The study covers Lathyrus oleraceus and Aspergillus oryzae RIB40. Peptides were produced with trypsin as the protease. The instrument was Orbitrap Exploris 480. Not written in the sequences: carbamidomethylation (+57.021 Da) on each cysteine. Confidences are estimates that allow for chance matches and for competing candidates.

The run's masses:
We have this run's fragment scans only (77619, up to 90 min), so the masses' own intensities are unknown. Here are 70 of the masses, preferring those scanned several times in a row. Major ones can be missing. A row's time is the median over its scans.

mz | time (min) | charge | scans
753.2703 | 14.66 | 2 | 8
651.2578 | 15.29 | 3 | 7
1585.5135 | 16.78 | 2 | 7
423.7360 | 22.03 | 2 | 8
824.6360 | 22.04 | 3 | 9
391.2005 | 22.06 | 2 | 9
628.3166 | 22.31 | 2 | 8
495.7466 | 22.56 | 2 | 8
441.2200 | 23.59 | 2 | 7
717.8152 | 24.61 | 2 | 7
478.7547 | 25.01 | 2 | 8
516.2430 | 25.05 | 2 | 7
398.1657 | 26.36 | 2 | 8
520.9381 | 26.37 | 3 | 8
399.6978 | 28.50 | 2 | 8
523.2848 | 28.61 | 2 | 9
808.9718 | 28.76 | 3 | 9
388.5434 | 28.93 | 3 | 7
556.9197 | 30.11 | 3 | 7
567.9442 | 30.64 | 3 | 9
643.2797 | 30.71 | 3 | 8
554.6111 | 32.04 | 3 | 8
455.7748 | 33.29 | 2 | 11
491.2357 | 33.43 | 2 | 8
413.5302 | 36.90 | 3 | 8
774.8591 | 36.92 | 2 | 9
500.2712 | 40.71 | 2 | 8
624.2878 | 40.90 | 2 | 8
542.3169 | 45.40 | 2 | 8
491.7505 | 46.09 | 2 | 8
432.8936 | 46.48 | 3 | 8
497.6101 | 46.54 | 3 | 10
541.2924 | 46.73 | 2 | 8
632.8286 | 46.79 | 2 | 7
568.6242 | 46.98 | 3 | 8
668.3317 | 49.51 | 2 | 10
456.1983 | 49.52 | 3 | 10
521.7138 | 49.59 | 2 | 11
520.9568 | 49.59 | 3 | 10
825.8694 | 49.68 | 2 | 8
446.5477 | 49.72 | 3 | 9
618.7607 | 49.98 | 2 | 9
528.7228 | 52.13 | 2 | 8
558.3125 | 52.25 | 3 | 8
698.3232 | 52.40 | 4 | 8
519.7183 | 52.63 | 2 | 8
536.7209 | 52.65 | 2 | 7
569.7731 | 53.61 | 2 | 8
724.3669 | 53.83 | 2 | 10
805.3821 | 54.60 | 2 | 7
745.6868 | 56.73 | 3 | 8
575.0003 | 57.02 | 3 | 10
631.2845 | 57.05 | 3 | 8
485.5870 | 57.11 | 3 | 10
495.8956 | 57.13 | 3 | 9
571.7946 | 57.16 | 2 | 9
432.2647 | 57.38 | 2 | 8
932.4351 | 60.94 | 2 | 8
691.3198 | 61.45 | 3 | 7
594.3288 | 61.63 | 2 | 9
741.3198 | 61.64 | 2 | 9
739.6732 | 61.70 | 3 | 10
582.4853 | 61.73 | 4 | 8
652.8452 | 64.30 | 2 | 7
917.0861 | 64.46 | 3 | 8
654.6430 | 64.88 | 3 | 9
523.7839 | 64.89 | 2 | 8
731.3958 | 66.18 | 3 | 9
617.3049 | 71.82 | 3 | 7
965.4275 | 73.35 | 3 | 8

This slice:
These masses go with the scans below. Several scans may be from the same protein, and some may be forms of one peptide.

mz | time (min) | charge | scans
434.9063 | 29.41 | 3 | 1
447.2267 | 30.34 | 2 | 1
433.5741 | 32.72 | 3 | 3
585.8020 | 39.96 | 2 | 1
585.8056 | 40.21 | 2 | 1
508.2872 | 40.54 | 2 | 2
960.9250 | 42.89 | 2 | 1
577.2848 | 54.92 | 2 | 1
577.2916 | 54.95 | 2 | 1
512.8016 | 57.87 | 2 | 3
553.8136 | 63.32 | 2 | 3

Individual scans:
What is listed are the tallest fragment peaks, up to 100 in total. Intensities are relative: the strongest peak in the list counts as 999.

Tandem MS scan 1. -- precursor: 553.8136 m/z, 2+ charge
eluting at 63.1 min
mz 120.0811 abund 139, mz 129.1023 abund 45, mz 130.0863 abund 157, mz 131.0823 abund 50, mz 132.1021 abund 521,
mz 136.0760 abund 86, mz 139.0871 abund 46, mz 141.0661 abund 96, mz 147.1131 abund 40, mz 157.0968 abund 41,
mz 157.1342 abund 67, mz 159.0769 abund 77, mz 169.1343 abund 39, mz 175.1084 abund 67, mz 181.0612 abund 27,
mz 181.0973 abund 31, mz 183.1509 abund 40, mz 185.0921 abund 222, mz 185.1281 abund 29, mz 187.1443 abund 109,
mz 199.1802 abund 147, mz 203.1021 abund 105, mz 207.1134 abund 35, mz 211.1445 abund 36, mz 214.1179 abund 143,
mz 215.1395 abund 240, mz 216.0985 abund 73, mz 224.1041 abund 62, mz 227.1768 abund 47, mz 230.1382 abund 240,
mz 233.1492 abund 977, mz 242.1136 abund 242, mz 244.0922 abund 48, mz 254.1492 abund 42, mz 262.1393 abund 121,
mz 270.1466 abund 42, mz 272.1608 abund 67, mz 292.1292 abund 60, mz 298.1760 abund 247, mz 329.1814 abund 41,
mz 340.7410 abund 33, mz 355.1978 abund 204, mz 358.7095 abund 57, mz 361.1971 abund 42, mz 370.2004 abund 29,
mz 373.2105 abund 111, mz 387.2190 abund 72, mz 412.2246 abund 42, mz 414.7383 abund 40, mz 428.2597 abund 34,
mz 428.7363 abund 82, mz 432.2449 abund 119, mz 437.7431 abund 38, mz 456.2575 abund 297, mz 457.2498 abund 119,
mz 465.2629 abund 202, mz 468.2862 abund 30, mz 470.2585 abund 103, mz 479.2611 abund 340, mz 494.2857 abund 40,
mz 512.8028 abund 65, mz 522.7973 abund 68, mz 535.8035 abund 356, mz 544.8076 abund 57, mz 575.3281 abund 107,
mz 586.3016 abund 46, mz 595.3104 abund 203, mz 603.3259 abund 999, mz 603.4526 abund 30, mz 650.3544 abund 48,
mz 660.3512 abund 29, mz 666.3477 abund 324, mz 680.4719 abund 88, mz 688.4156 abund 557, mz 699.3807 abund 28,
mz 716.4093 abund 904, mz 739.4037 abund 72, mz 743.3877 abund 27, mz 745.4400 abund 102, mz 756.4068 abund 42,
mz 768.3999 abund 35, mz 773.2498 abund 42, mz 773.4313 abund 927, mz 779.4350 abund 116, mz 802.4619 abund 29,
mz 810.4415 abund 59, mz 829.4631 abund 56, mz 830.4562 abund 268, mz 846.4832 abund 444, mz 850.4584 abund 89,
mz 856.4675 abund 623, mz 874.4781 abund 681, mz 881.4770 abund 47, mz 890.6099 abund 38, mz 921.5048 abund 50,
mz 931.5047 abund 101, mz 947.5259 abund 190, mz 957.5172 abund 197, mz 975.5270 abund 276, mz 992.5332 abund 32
Proposed peptide: RLGEFIGTTL
Confidence: 0.99
Source protein: DNA, SC103 (AO090103000283, Q2TYE3)
Peak labels: 120.0811 -> imm(F), 131.0823 -> int GT-28, 132.1021 -> y1, 141.0661 -> int GT-18, 159.0769 -> int GT, 175.1084 -> int TT-28, 185.0921 -> int TT-18, 203.1021 -> int TT, 215.1395 -> y2-18, 233.1492 -> y2, 254.1492 -> int IGT-18, 272.1608 -> int IGT, 358.7095 -> b6^2+, 373.2105 -> y4-18, 387.2190 -> b7^2+, 428.2597 -> a4, 428.7363 -> b8-18^2+, 437.7431 -> b8^2+, 456.2575 -> b4, 479.2611 -> b9-18^2+, 544.8076 -> precursor-18^2+, 575.3281 -> a5, 586.3016 -> b5-17, 603.3259 -> b5, 688.4156 -> a6, 699.3807 -> b6-17, 716.4093 -> b6, 745.4400 -> a7, 756.4068 -> b7-17, 773.4313 -> b7, 846.4832 -> a8, 856.4675 -> b8-18, 874.4781 -> b8, 947.5259 -> a9, 957.5172 -> b9-18, 975.5270 -> b9

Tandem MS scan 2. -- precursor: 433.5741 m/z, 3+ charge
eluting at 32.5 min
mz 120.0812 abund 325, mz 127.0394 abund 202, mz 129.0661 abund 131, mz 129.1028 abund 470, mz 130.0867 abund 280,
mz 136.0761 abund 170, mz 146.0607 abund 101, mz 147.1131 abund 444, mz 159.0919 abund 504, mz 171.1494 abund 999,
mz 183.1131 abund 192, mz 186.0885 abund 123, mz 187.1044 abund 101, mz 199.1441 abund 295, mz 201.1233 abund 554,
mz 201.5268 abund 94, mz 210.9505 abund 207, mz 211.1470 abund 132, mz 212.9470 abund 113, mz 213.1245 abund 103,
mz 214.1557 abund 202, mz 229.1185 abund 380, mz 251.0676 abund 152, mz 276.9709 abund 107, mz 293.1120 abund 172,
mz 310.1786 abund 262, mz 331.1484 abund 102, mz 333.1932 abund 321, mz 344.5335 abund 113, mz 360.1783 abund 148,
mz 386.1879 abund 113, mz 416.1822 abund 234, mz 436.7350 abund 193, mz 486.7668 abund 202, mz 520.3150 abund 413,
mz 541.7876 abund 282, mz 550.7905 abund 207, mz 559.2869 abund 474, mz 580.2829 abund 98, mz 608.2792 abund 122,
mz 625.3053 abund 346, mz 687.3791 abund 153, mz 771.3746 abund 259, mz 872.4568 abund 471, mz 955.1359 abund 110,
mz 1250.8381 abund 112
Proposed peptide: VVEVGQKPEWK
Confidence: 0.99
Source protein: DNA, SC103 (AO090103000283, Q2TYE3)
Peak labels: 129.1028 -> y1-18, 130.0867 -> y1-17, 147.1131 -> y1, 159.0919 -> imm(W), 171.1494 -> a2, 186.0885 -> int GQ, 199.1441 -> b2, 201.1233 -> int VE-28, 229.1185 -> int VE, 310.1786 -> b3-18, 333.1932 -> y2, 436.7350 -> y7^2+, 541.7876 -> y9-18^2+, 550.7905 -> y9^2+, 559.2869 -> y4, 687.3791 -> y5, 872.4568 -> y7

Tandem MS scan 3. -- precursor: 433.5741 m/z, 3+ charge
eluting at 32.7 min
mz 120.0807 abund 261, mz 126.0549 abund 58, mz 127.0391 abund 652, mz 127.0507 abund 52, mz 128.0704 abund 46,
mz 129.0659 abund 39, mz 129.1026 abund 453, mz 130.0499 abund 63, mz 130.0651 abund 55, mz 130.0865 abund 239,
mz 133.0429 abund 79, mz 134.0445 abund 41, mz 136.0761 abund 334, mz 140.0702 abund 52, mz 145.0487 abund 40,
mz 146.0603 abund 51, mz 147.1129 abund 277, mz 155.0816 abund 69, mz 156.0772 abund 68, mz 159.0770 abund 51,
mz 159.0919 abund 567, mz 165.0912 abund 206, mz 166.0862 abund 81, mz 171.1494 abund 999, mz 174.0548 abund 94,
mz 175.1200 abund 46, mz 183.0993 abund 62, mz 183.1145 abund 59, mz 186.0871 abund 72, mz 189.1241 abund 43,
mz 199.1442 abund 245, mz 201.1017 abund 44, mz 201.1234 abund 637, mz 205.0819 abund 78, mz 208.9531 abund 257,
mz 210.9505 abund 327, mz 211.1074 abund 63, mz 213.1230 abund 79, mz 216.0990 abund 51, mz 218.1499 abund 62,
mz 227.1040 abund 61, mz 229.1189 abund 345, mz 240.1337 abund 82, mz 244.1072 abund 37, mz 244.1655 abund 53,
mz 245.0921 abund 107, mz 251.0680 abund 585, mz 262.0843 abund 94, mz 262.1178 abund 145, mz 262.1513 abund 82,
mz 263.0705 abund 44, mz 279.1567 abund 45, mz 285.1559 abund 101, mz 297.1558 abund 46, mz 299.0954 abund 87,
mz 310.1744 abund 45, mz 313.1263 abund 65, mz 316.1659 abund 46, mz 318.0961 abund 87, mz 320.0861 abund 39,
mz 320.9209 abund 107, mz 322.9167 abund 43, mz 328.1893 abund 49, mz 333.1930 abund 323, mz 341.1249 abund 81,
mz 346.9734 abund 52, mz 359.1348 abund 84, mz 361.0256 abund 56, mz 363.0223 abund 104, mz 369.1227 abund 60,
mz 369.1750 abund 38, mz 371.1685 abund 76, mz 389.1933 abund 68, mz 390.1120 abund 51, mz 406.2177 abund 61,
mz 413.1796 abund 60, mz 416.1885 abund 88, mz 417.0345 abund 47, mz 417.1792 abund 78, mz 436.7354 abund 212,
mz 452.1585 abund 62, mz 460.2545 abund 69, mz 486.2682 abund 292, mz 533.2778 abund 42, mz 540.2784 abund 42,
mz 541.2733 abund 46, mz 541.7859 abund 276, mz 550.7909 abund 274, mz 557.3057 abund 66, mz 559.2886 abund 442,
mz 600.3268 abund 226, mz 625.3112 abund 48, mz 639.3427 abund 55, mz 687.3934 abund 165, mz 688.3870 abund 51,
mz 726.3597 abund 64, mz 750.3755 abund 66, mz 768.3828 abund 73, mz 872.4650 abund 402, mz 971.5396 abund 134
The same precursor as scan 2 and at about the same time. Shared peaks include that scan's b2, y1, y2, y4, y7, y7^2+ and y9^2+.
Proposed peptide: VVEVGQKPEWK
Confidence: 0.99
Source protein: DNA, SC103 (AO090103000283, Q2TYE3)
Peak labels: 129.1026 -> y1-18, 130.0865 -> y1-17, 147.1129 -> y1, 159.0919 -> imm(W), 171.1494 -> a2, 199.1442 -> b2, 285.1559 -> int VGQ, 310.1744 -> b3-18, 316.1659 -> y2-17, 328.1893 -> b3, 333.1930 -> y2, 413.1796 -> int PEW, 436.7354 -> y7^2+, 486.2682 -> y8^2+, 541.2733 -> y4-18, 541.7859 -> y9-18^2+, 550.7909 -> y9^2+, 559.2886 -> y4, 600.3268 -> y10^2+, 872.4650 -> y7, 971.5396 -> y8

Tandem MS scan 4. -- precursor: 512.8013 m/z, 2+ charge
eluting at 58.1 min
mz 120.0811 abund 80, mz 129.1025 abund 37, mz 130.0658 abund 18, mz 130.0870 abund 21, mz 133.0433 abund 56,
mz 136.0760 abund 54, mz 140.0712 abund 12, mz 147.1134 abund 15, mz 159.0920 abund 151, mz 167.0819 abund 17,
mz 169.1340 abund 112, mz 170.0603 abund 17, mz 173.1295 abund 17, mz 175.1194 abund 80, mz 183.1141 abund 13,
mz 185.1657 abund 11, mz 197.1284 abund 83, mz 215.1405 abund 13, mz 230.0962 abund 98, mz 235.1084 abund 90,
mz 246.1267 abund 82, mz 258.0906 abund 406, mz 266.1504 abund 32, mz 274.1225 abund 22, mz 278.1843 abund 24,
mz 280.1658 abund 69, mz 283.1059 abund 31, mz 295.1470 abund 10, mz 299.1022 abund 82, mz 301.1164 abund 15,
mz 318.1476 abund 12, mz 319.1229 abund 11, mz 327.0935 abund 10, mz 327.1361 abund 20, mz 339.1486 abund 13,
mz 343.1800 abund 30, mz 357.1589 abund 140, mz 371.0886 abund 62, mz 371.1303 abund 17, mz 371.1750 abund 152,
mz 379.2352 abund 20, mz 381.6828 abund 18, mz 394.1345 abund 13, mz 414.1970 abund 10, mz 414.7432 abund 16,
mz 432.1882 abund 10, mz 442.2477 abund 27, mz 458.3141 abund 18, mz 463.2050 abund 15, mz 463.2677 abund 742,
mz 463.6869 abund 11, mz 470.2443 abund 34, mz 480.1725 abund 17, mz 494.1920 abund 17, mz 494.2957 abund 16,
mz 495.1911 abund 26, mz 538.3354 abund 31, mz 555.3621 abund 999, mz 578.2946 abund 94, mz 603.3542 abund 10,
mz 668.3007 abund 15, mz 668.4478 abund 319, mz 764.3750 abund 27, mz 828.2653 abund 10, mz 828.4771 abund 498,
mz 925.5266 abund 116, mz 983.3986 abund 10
Proposed peptide: VPCIPALVR
Confidence: 0.99
Source protein: DNA, SC103 (AO090103000283, Q2TYE3)
Peak labels: 133.0433 -> imm(C(cam)), 169.1340 -> a2, 175.1194 -> y1, 197.1284 -> b2, 230.0962 -> int PC-28, 246.1267 -> int CI-28, 258.0906 -> int PC, 274.1225 -> int CI, 278.1843 -> y5^2+, 339.1486 -> b3-18, 357.1589 -> b3, 371.1750 -> int PCI, 414.7432 -> y7^2+, 442.2477 -> a4, 458.3141 -> y4, 463.2677 -> y8^2+, 470.2443 -> b4, 538.3354 -> y5-17, 555.3621 -> y5, 668.4478 -> y6, 828.4771 -> y7, 925.5266 -> y8

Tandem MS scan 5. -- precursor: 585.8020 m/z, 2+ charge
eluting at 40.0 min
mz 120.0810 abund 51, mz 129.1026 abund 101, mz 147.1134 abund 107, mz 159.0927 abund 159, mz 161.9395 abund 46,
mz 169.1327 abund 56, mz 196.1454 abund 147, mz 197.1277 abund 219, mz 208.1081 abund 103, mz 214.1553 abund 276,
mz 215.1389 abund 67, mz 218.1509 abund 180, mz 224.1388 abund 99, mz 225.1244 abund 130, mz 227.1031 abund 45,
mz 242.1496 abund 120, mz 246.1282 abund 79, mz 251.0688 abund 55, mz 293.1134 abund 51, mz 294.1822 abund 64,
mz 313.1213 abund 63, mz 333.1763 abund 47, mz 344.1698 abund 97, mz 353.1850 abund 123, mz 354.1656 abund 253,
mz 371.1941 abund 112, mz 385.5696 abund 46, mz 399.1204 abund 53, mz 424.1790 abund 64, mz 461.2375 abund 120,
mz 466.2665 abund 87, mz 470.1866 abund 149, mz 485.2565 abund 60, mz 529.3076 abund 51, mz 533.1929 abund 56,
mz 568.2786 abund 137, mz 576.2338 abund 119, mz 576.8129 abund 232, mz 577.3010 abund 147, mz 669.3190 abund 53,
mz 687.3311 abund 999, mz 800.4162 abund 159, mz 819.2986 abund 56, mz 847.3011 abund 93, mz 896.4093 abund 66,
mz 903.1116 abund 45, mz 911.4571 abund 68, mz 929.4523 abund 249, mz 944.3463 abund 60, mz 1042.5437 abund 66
Proposed peptide: QLELPEGADAK
Confidence: 0.99
Source protein: DNA, SC103 (AO090103000283, Q2TYE3)
Peak labels: 129.1026 -> y1-18, 147.1134 -> y1, 214.1553 -> a2, 218.1509 -> y2, 224.1388 -> b2-18, 225.1244 -> b2-17, 227.1031 -> int PE, 242.1496 -> b2, 333.1763 -> y3, 344.1698 -> y7^2+, 353.1850 -> b3-18, 354.1656 -> b3-17, 371.1941 -> b3, 461.2375 -> y5, 466.2665 -> b4-18, 470.1866 -> int PEGAD, 669.3190 -> y7-18, 687.3311 -> y7, 800.4162 -> y8, 911.4571 -> y9-18, 929.4523 -> y9, 1042.5437 -> y10

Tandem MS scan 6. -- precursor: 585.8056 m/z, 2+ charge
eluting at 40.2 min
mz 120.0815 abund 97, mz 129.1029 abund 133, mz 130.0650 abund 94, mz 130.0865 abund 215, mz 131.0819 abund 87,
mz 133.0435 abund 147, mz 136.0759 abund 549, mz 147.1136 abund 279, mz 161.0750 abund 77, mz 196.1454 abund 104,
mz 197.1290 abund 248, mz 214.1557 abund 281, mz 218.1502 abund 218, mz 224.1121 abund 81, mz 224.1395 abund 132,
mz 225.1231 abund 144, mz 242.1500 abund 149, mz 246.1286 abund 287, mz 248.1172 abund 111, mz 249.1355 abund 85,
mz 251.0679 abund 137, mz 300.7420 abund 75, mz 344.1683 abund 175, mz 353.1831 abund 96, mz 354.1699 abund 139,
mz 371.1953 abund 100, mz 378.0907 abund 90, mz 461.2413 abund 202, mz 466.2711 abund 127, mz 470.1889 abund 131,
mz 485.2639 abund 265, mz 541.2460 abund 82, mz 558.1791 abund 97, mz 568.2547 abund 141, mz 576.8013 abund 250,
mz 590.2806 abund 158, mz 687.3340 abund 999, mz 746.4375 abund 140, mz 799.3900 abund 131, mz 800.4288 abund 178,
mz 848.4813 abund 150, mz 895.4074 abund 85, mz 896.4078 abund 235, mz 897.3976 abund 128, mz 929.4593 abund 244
Same precursor as scan 5 and at about the same time. Shared peaks include scan 5's b3, y1, y2, y5, y7, y7^2+, y8 and y9.
Proposed peptide: QLELPEGADAK
Confidence: 0.99
Source protein: DNA, SC103 (AO090103000283, Q2TYE3)
Peak labels: 129.1029 -> y1-18, 130.0865 -> y1-17, 147.1136 -> y1, 214.1557 -> a2, 218.1502 -> y2, 224.1395 -> b2-18, 225.1231 -> b2-17, 242.1500 -> b2, 344.1683 -> y7^2+, 353.1831 -> b3-18, 354.1699 -> b3-17, 371.1953 -> b3, 461.2413 -> y5, 466.2711 -> b4-18, 470.1889 -> int PEGAD, 576.8013 -> precursor-18^2+, 590.2806 -> y6, 687.3340 -> y7, 800.4288 -> y8, 929.4593 -> y9

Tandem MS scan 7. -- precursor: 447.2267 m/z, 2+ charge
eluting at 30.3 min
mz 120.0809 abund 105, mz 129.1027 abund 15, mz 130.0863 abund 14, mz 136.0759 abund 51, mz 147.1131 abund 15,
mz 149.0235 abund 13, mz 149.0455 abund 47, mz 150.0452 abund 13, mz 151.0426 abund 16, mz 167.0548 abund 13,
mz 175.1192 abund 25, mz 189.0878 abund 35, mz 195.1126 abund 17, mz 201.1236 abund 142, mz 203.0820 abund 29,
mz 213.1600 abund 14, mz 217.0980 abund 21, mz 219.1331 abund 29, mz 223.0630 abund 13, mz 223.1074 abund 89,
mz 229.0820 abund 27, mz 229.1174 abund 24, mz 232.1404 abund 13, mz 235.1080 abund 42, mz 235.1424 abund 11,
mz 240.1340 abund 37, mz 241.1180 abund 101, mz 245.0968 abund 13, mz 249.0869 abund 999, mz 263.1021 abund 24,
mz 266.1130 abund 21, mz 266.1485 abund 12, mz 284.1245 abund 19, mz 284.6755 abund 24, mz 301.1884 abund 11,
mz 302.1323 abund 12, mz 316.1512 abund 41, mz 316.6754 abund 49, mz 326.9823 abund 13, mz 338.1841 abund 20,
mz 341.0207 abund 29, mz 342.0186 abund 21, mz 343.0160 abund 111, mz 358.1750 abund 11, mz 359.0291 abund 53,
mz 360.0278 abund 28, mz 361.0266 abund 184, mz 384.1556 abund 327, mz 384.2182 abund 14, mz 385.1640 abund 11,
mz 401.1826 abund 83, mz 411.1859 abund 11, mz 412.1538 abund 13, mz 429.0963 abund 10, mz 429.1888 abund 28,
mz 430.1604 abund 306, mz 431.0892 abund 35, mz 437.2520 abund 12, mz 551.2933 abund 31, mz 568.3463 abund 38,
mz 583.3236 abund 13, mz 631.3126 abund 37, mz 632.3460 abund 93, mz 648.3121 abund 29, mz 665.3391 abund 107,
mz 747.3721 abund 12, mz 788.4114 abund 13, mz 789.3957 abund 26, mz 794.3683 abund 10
Proposed peptide: DLNNVYR
Confidence: 0.70
Source protein: DNA, SC103 (AO090103000283, Q2TYE3), if the peptide is right
Peak labels: 136.0759 -> imm(Y), 175.1192 -> y1, 201.1236 -> a2, 229.1174 -> b2, 338.1841 -> y2, 437.2520 -> y3, 551.2933 -> y4, 648.3121 -> y5-17, 665.3391 -> y5

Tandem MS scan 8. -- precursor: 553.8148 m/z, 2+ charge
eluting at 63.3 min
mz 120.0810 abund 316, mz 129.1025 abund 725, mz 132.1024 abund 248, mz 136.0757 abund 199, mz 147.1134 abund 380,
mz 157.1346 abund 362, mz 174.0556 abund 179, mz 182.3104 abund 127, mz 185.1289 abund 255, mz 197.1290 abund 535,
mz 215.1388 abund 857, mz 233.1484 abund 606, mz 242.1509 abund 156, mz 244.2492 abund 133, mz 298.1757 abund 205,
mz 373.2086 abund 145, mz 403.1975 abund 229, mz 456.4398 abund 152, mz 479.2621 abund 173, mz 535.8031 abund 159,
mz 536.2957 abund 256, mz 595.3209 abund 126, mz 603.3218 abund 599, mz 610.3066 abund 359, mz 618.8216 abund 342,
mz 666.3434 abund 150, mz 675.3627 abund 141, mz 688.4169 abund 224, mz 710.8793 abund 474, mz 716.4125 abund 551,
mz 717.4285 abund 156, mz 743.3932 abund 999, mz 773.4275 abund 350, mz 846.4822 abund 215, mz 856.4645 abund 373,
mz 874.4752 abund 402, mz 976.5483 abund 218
Same precursor as scan 1 and at about the same time. Shared peaks include that scan's b5, b6, b7, b8, y1 and y2.
Proposed peptide: RLGEFIGTTL
Confidence: 0.99
Source protein: DNA, SC103 (AO090103000283, Q2TYE3)
Peak labels: 120.0810 -> imm(F), 132.1024 -> y1, 215.1388 -> y2-18, 233.1484 -> y2, 373.2086 -> y4-18, 479.2621 -> b9-18^2+, 603.3218 -> b5, 716.4125 -> b6, 773.4275 -> b7, 846.4822 -> a8, 856.4645 -> b8-18, 874.4752 -> b8

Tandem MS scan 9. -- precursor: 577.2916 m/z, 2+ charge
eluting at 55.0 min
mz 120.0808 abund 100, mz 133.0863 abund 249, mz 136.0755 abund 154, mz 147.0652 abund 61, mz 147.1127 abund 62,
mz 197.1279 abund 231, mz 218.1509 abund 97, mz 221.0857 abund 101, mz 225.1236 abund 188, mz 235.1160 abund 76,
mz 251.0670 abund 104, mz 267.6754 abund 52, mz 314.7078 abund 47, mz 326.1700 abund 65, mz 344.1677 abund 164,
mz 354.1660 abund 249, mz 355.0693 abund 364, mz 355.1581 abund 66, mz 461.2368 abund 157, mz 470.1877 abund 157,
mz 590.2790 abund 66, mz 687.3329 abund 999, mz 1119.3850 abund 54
Against scan 5, the neutral mass is about 17.02 Da lighter. Recurring here: scan 5's y1, y2, y5, y7 and y7^2+. Shifted by that mass: that scan's b2 to 225.1236, b3 to 354.1660.
Proposed peptide: (pyro)-QLELPEGADAK
Confidence: 0.99
Source protein: DNA, SC103 (AO090103000283, Q2TYE3)
Peak labels: 147.1127 -> y1, 197.1279 -> a2, 218.1509 -> y2, 225.1236 -> b2, 326.1700 -> a3, 344.1677 -> y7^2+, 354.1660 -> b3, 461.2368 -> y5, 470.1877 -> int PEGAD, 590.2790 -> y6, 687.3329 -> y7

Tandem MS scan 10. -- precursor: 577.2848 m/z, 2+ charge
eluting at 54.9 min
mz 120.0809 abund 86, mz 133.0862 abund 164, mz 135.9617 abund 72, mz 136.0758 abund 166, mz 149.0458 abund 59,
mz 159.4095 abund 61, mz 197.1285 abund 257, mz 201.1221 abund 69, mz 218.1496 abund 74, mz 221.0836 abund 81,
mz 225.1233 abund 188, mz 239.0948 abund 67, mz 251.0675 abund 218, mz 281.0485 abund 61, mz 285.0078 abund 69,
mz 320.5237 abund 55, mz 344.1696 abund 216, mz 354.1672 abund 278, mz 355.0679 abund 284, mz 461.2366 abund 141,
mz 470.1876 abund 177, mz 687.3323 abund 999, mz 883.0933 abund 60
Same precursor as scan 9 and at about the same time. The peaks in common include that scan's b2, b3, y2, y5, y7 and y7^2+.
Proposed peptide: (pyro)-QLELPEGADAK
Confidence: 0.90
Source protein: DNA, SC103 (AO090103000283, Q2TYE3)
Peak labels: 197.1285 -> a2, 201.1221 -> y2-17, 218.1496 -> y2, 225.1233 -> b2, 344.1696 -> y7^2+, 354.1672 -> b3, 461.2366 -> y5, 470.1876 -> int PEGAD, 687.3323 -> y7

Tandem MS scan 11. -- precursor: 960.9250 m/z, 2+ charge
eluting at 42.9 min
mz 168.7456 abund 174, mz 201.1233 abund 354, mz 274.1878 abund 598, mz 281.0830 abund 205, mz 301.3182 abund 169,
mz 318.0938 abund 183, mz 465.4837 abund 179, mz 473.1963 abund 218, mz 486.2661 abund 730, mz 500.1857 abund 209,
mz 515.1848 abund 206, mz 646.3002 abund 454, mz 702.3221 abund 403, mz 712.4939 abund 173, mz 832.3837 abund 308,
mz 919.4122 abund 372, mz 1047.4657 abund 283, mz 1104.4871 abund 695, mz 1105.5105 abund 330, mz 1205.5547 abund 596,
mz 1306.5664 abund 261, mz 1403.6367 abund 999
Proposed peptide: VTSDDPTTGQSWCPDVR
Confidence: 0.99
Source protein: DNA, SC103 (AO090103000283, Q2TYE3)
Peak labels: 201.1233 -> b2, 274.1878 -> y2, 318.0938 -> int SDD, 486.2661 -> y4, 646.3002 -> y5, 702.3221 -> y12^2+, 832.3837 -> y6, 919.4122 -> y7, 1047.4657 -> y8, 1104.4871 -> y9, 1403.6367 -> y12

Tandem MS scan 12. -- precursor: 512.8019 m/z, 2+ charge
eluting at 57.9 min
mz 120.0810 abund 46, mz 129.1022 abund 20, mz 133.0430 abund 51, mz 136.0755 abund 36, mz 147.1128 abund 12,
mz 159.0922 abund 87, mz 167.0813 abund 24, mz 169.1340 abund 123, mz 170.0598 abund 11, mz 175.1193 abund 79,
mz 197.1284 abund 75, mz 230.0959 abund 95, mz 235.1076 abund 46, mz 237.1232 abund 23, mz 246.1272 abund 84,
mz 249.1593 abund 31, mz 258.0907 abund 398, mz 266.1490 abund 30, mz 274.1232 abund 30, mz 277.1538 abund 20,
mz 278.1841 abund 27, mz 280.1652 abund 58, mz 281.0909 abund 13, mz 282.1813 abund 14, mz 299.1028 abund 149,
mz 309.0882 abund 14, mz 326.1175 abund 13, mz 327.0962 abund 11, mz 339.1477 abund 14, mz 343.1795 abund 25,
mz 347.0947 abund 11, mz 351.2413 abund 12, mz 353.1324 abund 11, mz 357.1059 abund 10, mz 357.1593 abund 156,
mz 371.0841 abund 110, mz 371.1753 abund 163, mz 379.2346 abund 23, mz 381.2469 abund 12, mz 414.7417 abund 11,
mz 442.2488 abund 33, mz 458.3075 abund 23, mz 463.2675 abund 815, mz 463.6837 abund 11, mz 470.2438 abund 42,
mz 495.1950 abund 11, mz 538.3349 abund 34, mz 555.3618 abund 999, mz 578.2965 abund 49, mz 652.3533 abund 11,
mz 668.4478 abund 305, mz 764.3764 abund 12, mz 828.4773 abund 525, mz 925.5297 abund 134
The same precursor as scan 4 and at about the same time. Recurring here: that scan's y4, y5, y5^2+, y6, y7, y7^2+, y8 and y8^2+.
Proposed peptide: VPCIPALVR
Confidence: 0.99
Source protein: DNA, SC103 (AO090103000283, Q2TYE3)
Peak labels: 133.0430 -> imm(C(cam)), 169.1340 -> a2, 175.1193 -> y1, 197.1284 -> b2, 230.0959 -> int PC-28, 246.1272 -> int CI-28, 258.0907 -> int PC, 274.1232 -> int CI, 278.1841 -> y5^2+, 282.1813 -> int IPA, 339.1477 -> b3-18, 357.1593 -> b3, 371.1753 -> int PCI, 381.2469 -> int PALV, 414.7417 -> y7^2+, 442.2488 -> a4, 458.3075 -> y4, 463.2675 -> y8^2+, 470.2438 -> b4, 538.3349 -> y5-17, 555.3618 -> y5, 652.3533 -> int PCIPAL, 668.4478 -> y6, 828.4773 -> y7, 925.5297 -> y8

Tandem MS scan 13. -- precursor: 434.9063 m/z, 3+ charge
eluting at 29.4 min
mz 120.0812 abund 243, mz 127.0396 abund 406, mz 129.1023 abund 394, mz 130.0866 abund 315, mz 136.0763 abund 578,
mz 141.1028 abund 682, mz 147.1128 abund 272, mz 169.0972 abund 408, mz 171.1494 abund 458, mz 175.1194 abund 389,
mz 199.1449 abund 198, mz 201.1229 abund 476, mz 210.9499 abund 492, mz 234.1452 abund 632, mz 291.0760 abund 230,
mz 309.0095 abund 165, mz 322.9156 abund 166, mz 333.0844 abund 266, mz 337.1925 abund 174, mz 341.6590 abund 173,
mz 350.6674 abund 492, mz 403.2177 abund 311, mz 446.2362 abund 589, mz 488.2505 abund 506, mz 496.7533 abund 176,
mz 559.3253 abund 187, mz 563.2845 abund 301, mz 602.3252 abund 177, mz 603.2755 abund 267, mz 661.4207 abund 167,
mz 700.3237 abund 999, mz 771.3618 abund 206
Compared with scan 2, this peptide measures about 4.00 Da heavier. The peaks in common include scan 2's b2 and y1. Moved by the same mass: scan 2's y2 to 337.1925, y4 to 563.2845.
Proposed peptide: VVEVGQKPEW(kyn)K
Confidence: 0.90
Source protein: DNA, SC103 (AO090103000283, Q2TYE3)
Peak labels: 129.1023 -> y1-18, 130.0866 -> y1-17, 147.1128 -> y1, 169.0972 -> y2^2+, 171.1494 -> a2, 199.1449 -> b2, 337.1925 -> y2, 563.2845 -> y4, 602.3252 -> y10^2+

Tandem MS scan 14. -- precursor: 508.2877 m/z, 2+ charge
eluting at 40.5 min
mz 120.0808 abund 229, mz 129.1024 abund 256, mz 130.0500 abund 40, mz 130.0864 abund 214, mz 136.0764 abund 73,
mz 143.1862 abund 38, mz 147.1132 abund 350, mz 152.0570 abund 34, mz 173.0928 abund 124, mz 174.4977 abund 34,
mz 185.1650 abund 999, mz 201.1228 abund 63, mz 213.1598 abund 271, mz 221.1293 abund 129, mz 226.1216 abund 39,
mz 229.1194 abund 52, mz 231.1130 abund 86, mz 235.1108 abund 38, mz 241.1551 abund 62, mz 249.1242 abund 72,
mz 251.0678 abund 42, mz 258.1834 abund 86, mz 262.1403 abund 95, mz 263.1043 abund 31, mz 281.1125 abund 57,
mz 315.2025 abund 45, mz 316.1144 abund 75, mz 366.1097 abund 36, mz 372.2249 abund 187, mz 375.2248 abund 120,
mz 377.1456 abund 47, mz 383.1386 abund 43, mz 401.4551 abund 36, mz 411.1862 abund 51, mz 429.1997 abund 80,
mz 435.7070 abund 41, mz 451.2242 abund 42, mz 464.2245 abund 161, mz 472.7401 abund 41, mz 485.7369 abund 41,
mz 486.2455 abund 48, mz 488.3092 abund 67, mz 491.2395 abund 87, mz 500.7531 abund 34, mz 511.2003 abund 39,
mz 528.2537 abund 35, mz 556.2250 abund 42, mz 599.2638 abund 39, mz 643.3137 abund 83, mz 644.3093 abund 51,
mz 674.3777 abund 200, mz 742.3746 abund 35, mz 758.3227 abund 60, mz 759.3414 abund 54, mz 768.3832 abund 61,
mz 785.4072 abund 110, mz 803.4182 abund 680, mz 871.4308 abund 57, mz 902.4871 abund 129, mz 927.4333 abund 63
Proposed peptide: LVEGEILDK
Confidence: 0.99
Source protein: DNA, SC103 (AO090103000283, Q2TYE3)
Peak labels: 129.1024 -> y1-18, 130.0864 -> y1-17, 147.1132 -> y1, 185.1650 -> a2, 201.1228 -> int VE-28, 213.1598 -> b2, 229.1194 -> int VE, 262.1403 -> y2, 316.1144 -> int EGE, 375.2248 -> y3, 429.1997 -> int EGEI, 488.3092 -> y4, 674.3777 -> y6, 785.4072 -> y7-18, 803.4182 -> y7, 902.4871 -> y8

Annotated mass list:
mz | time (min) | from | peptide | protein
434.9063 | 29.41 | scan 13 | VVEVGQKPEW(kyn)K | DNA, SC103 (Q2TYE3)
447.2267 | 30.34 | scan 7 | DLNNVYR (uncertain) | DNA, SC103 (Q2TYE3), if the peptide is right
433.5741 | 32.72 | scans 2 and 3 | VVEVGQKPEWK | DNA, SC103 (Q2TYE3)
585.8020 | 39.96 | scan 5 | QLELPEGADAK | DNA, SC103 (Q2TYE3)
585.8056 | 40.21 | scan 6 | QLELPEGADAK | DNA, SC103 (Q2TYE3)
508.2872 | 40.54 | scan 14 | LVEGEILDK | DNA, SC103 (Q2TYE3)
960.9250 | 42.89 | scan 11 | VTSDDPTTGQSWCPDVR | DNA, SC103 (Q2TYE3)
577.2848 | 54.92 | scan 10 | (pyro)-QLELPEGADAK | DNA, SC103 (Q2TYE3)
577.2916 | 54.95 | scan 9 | (pyro)-QLELPEGADAK | DNA, SC103 (Q2TYE3)
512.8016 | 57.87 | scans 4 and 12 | VPCIPALVR | DNA, SC103 (Q2TYE3)
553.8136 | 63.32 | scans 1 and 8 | RLGEFIGTTL | DNA, SC103 (Q2TYE3)

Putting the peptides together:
- Scans 1, 2, 3, 4, 5, 6, 8, 9, 10, 11, 12, 13 and 14: 6 peptides of DNA, SC103 (AO090103000283, Q2TYE3). These scans cover residues 418-428, 434-450, 470-480, 492-500, 514-522 and 524-533 of its 533 residues. Scan 7 may belong here too.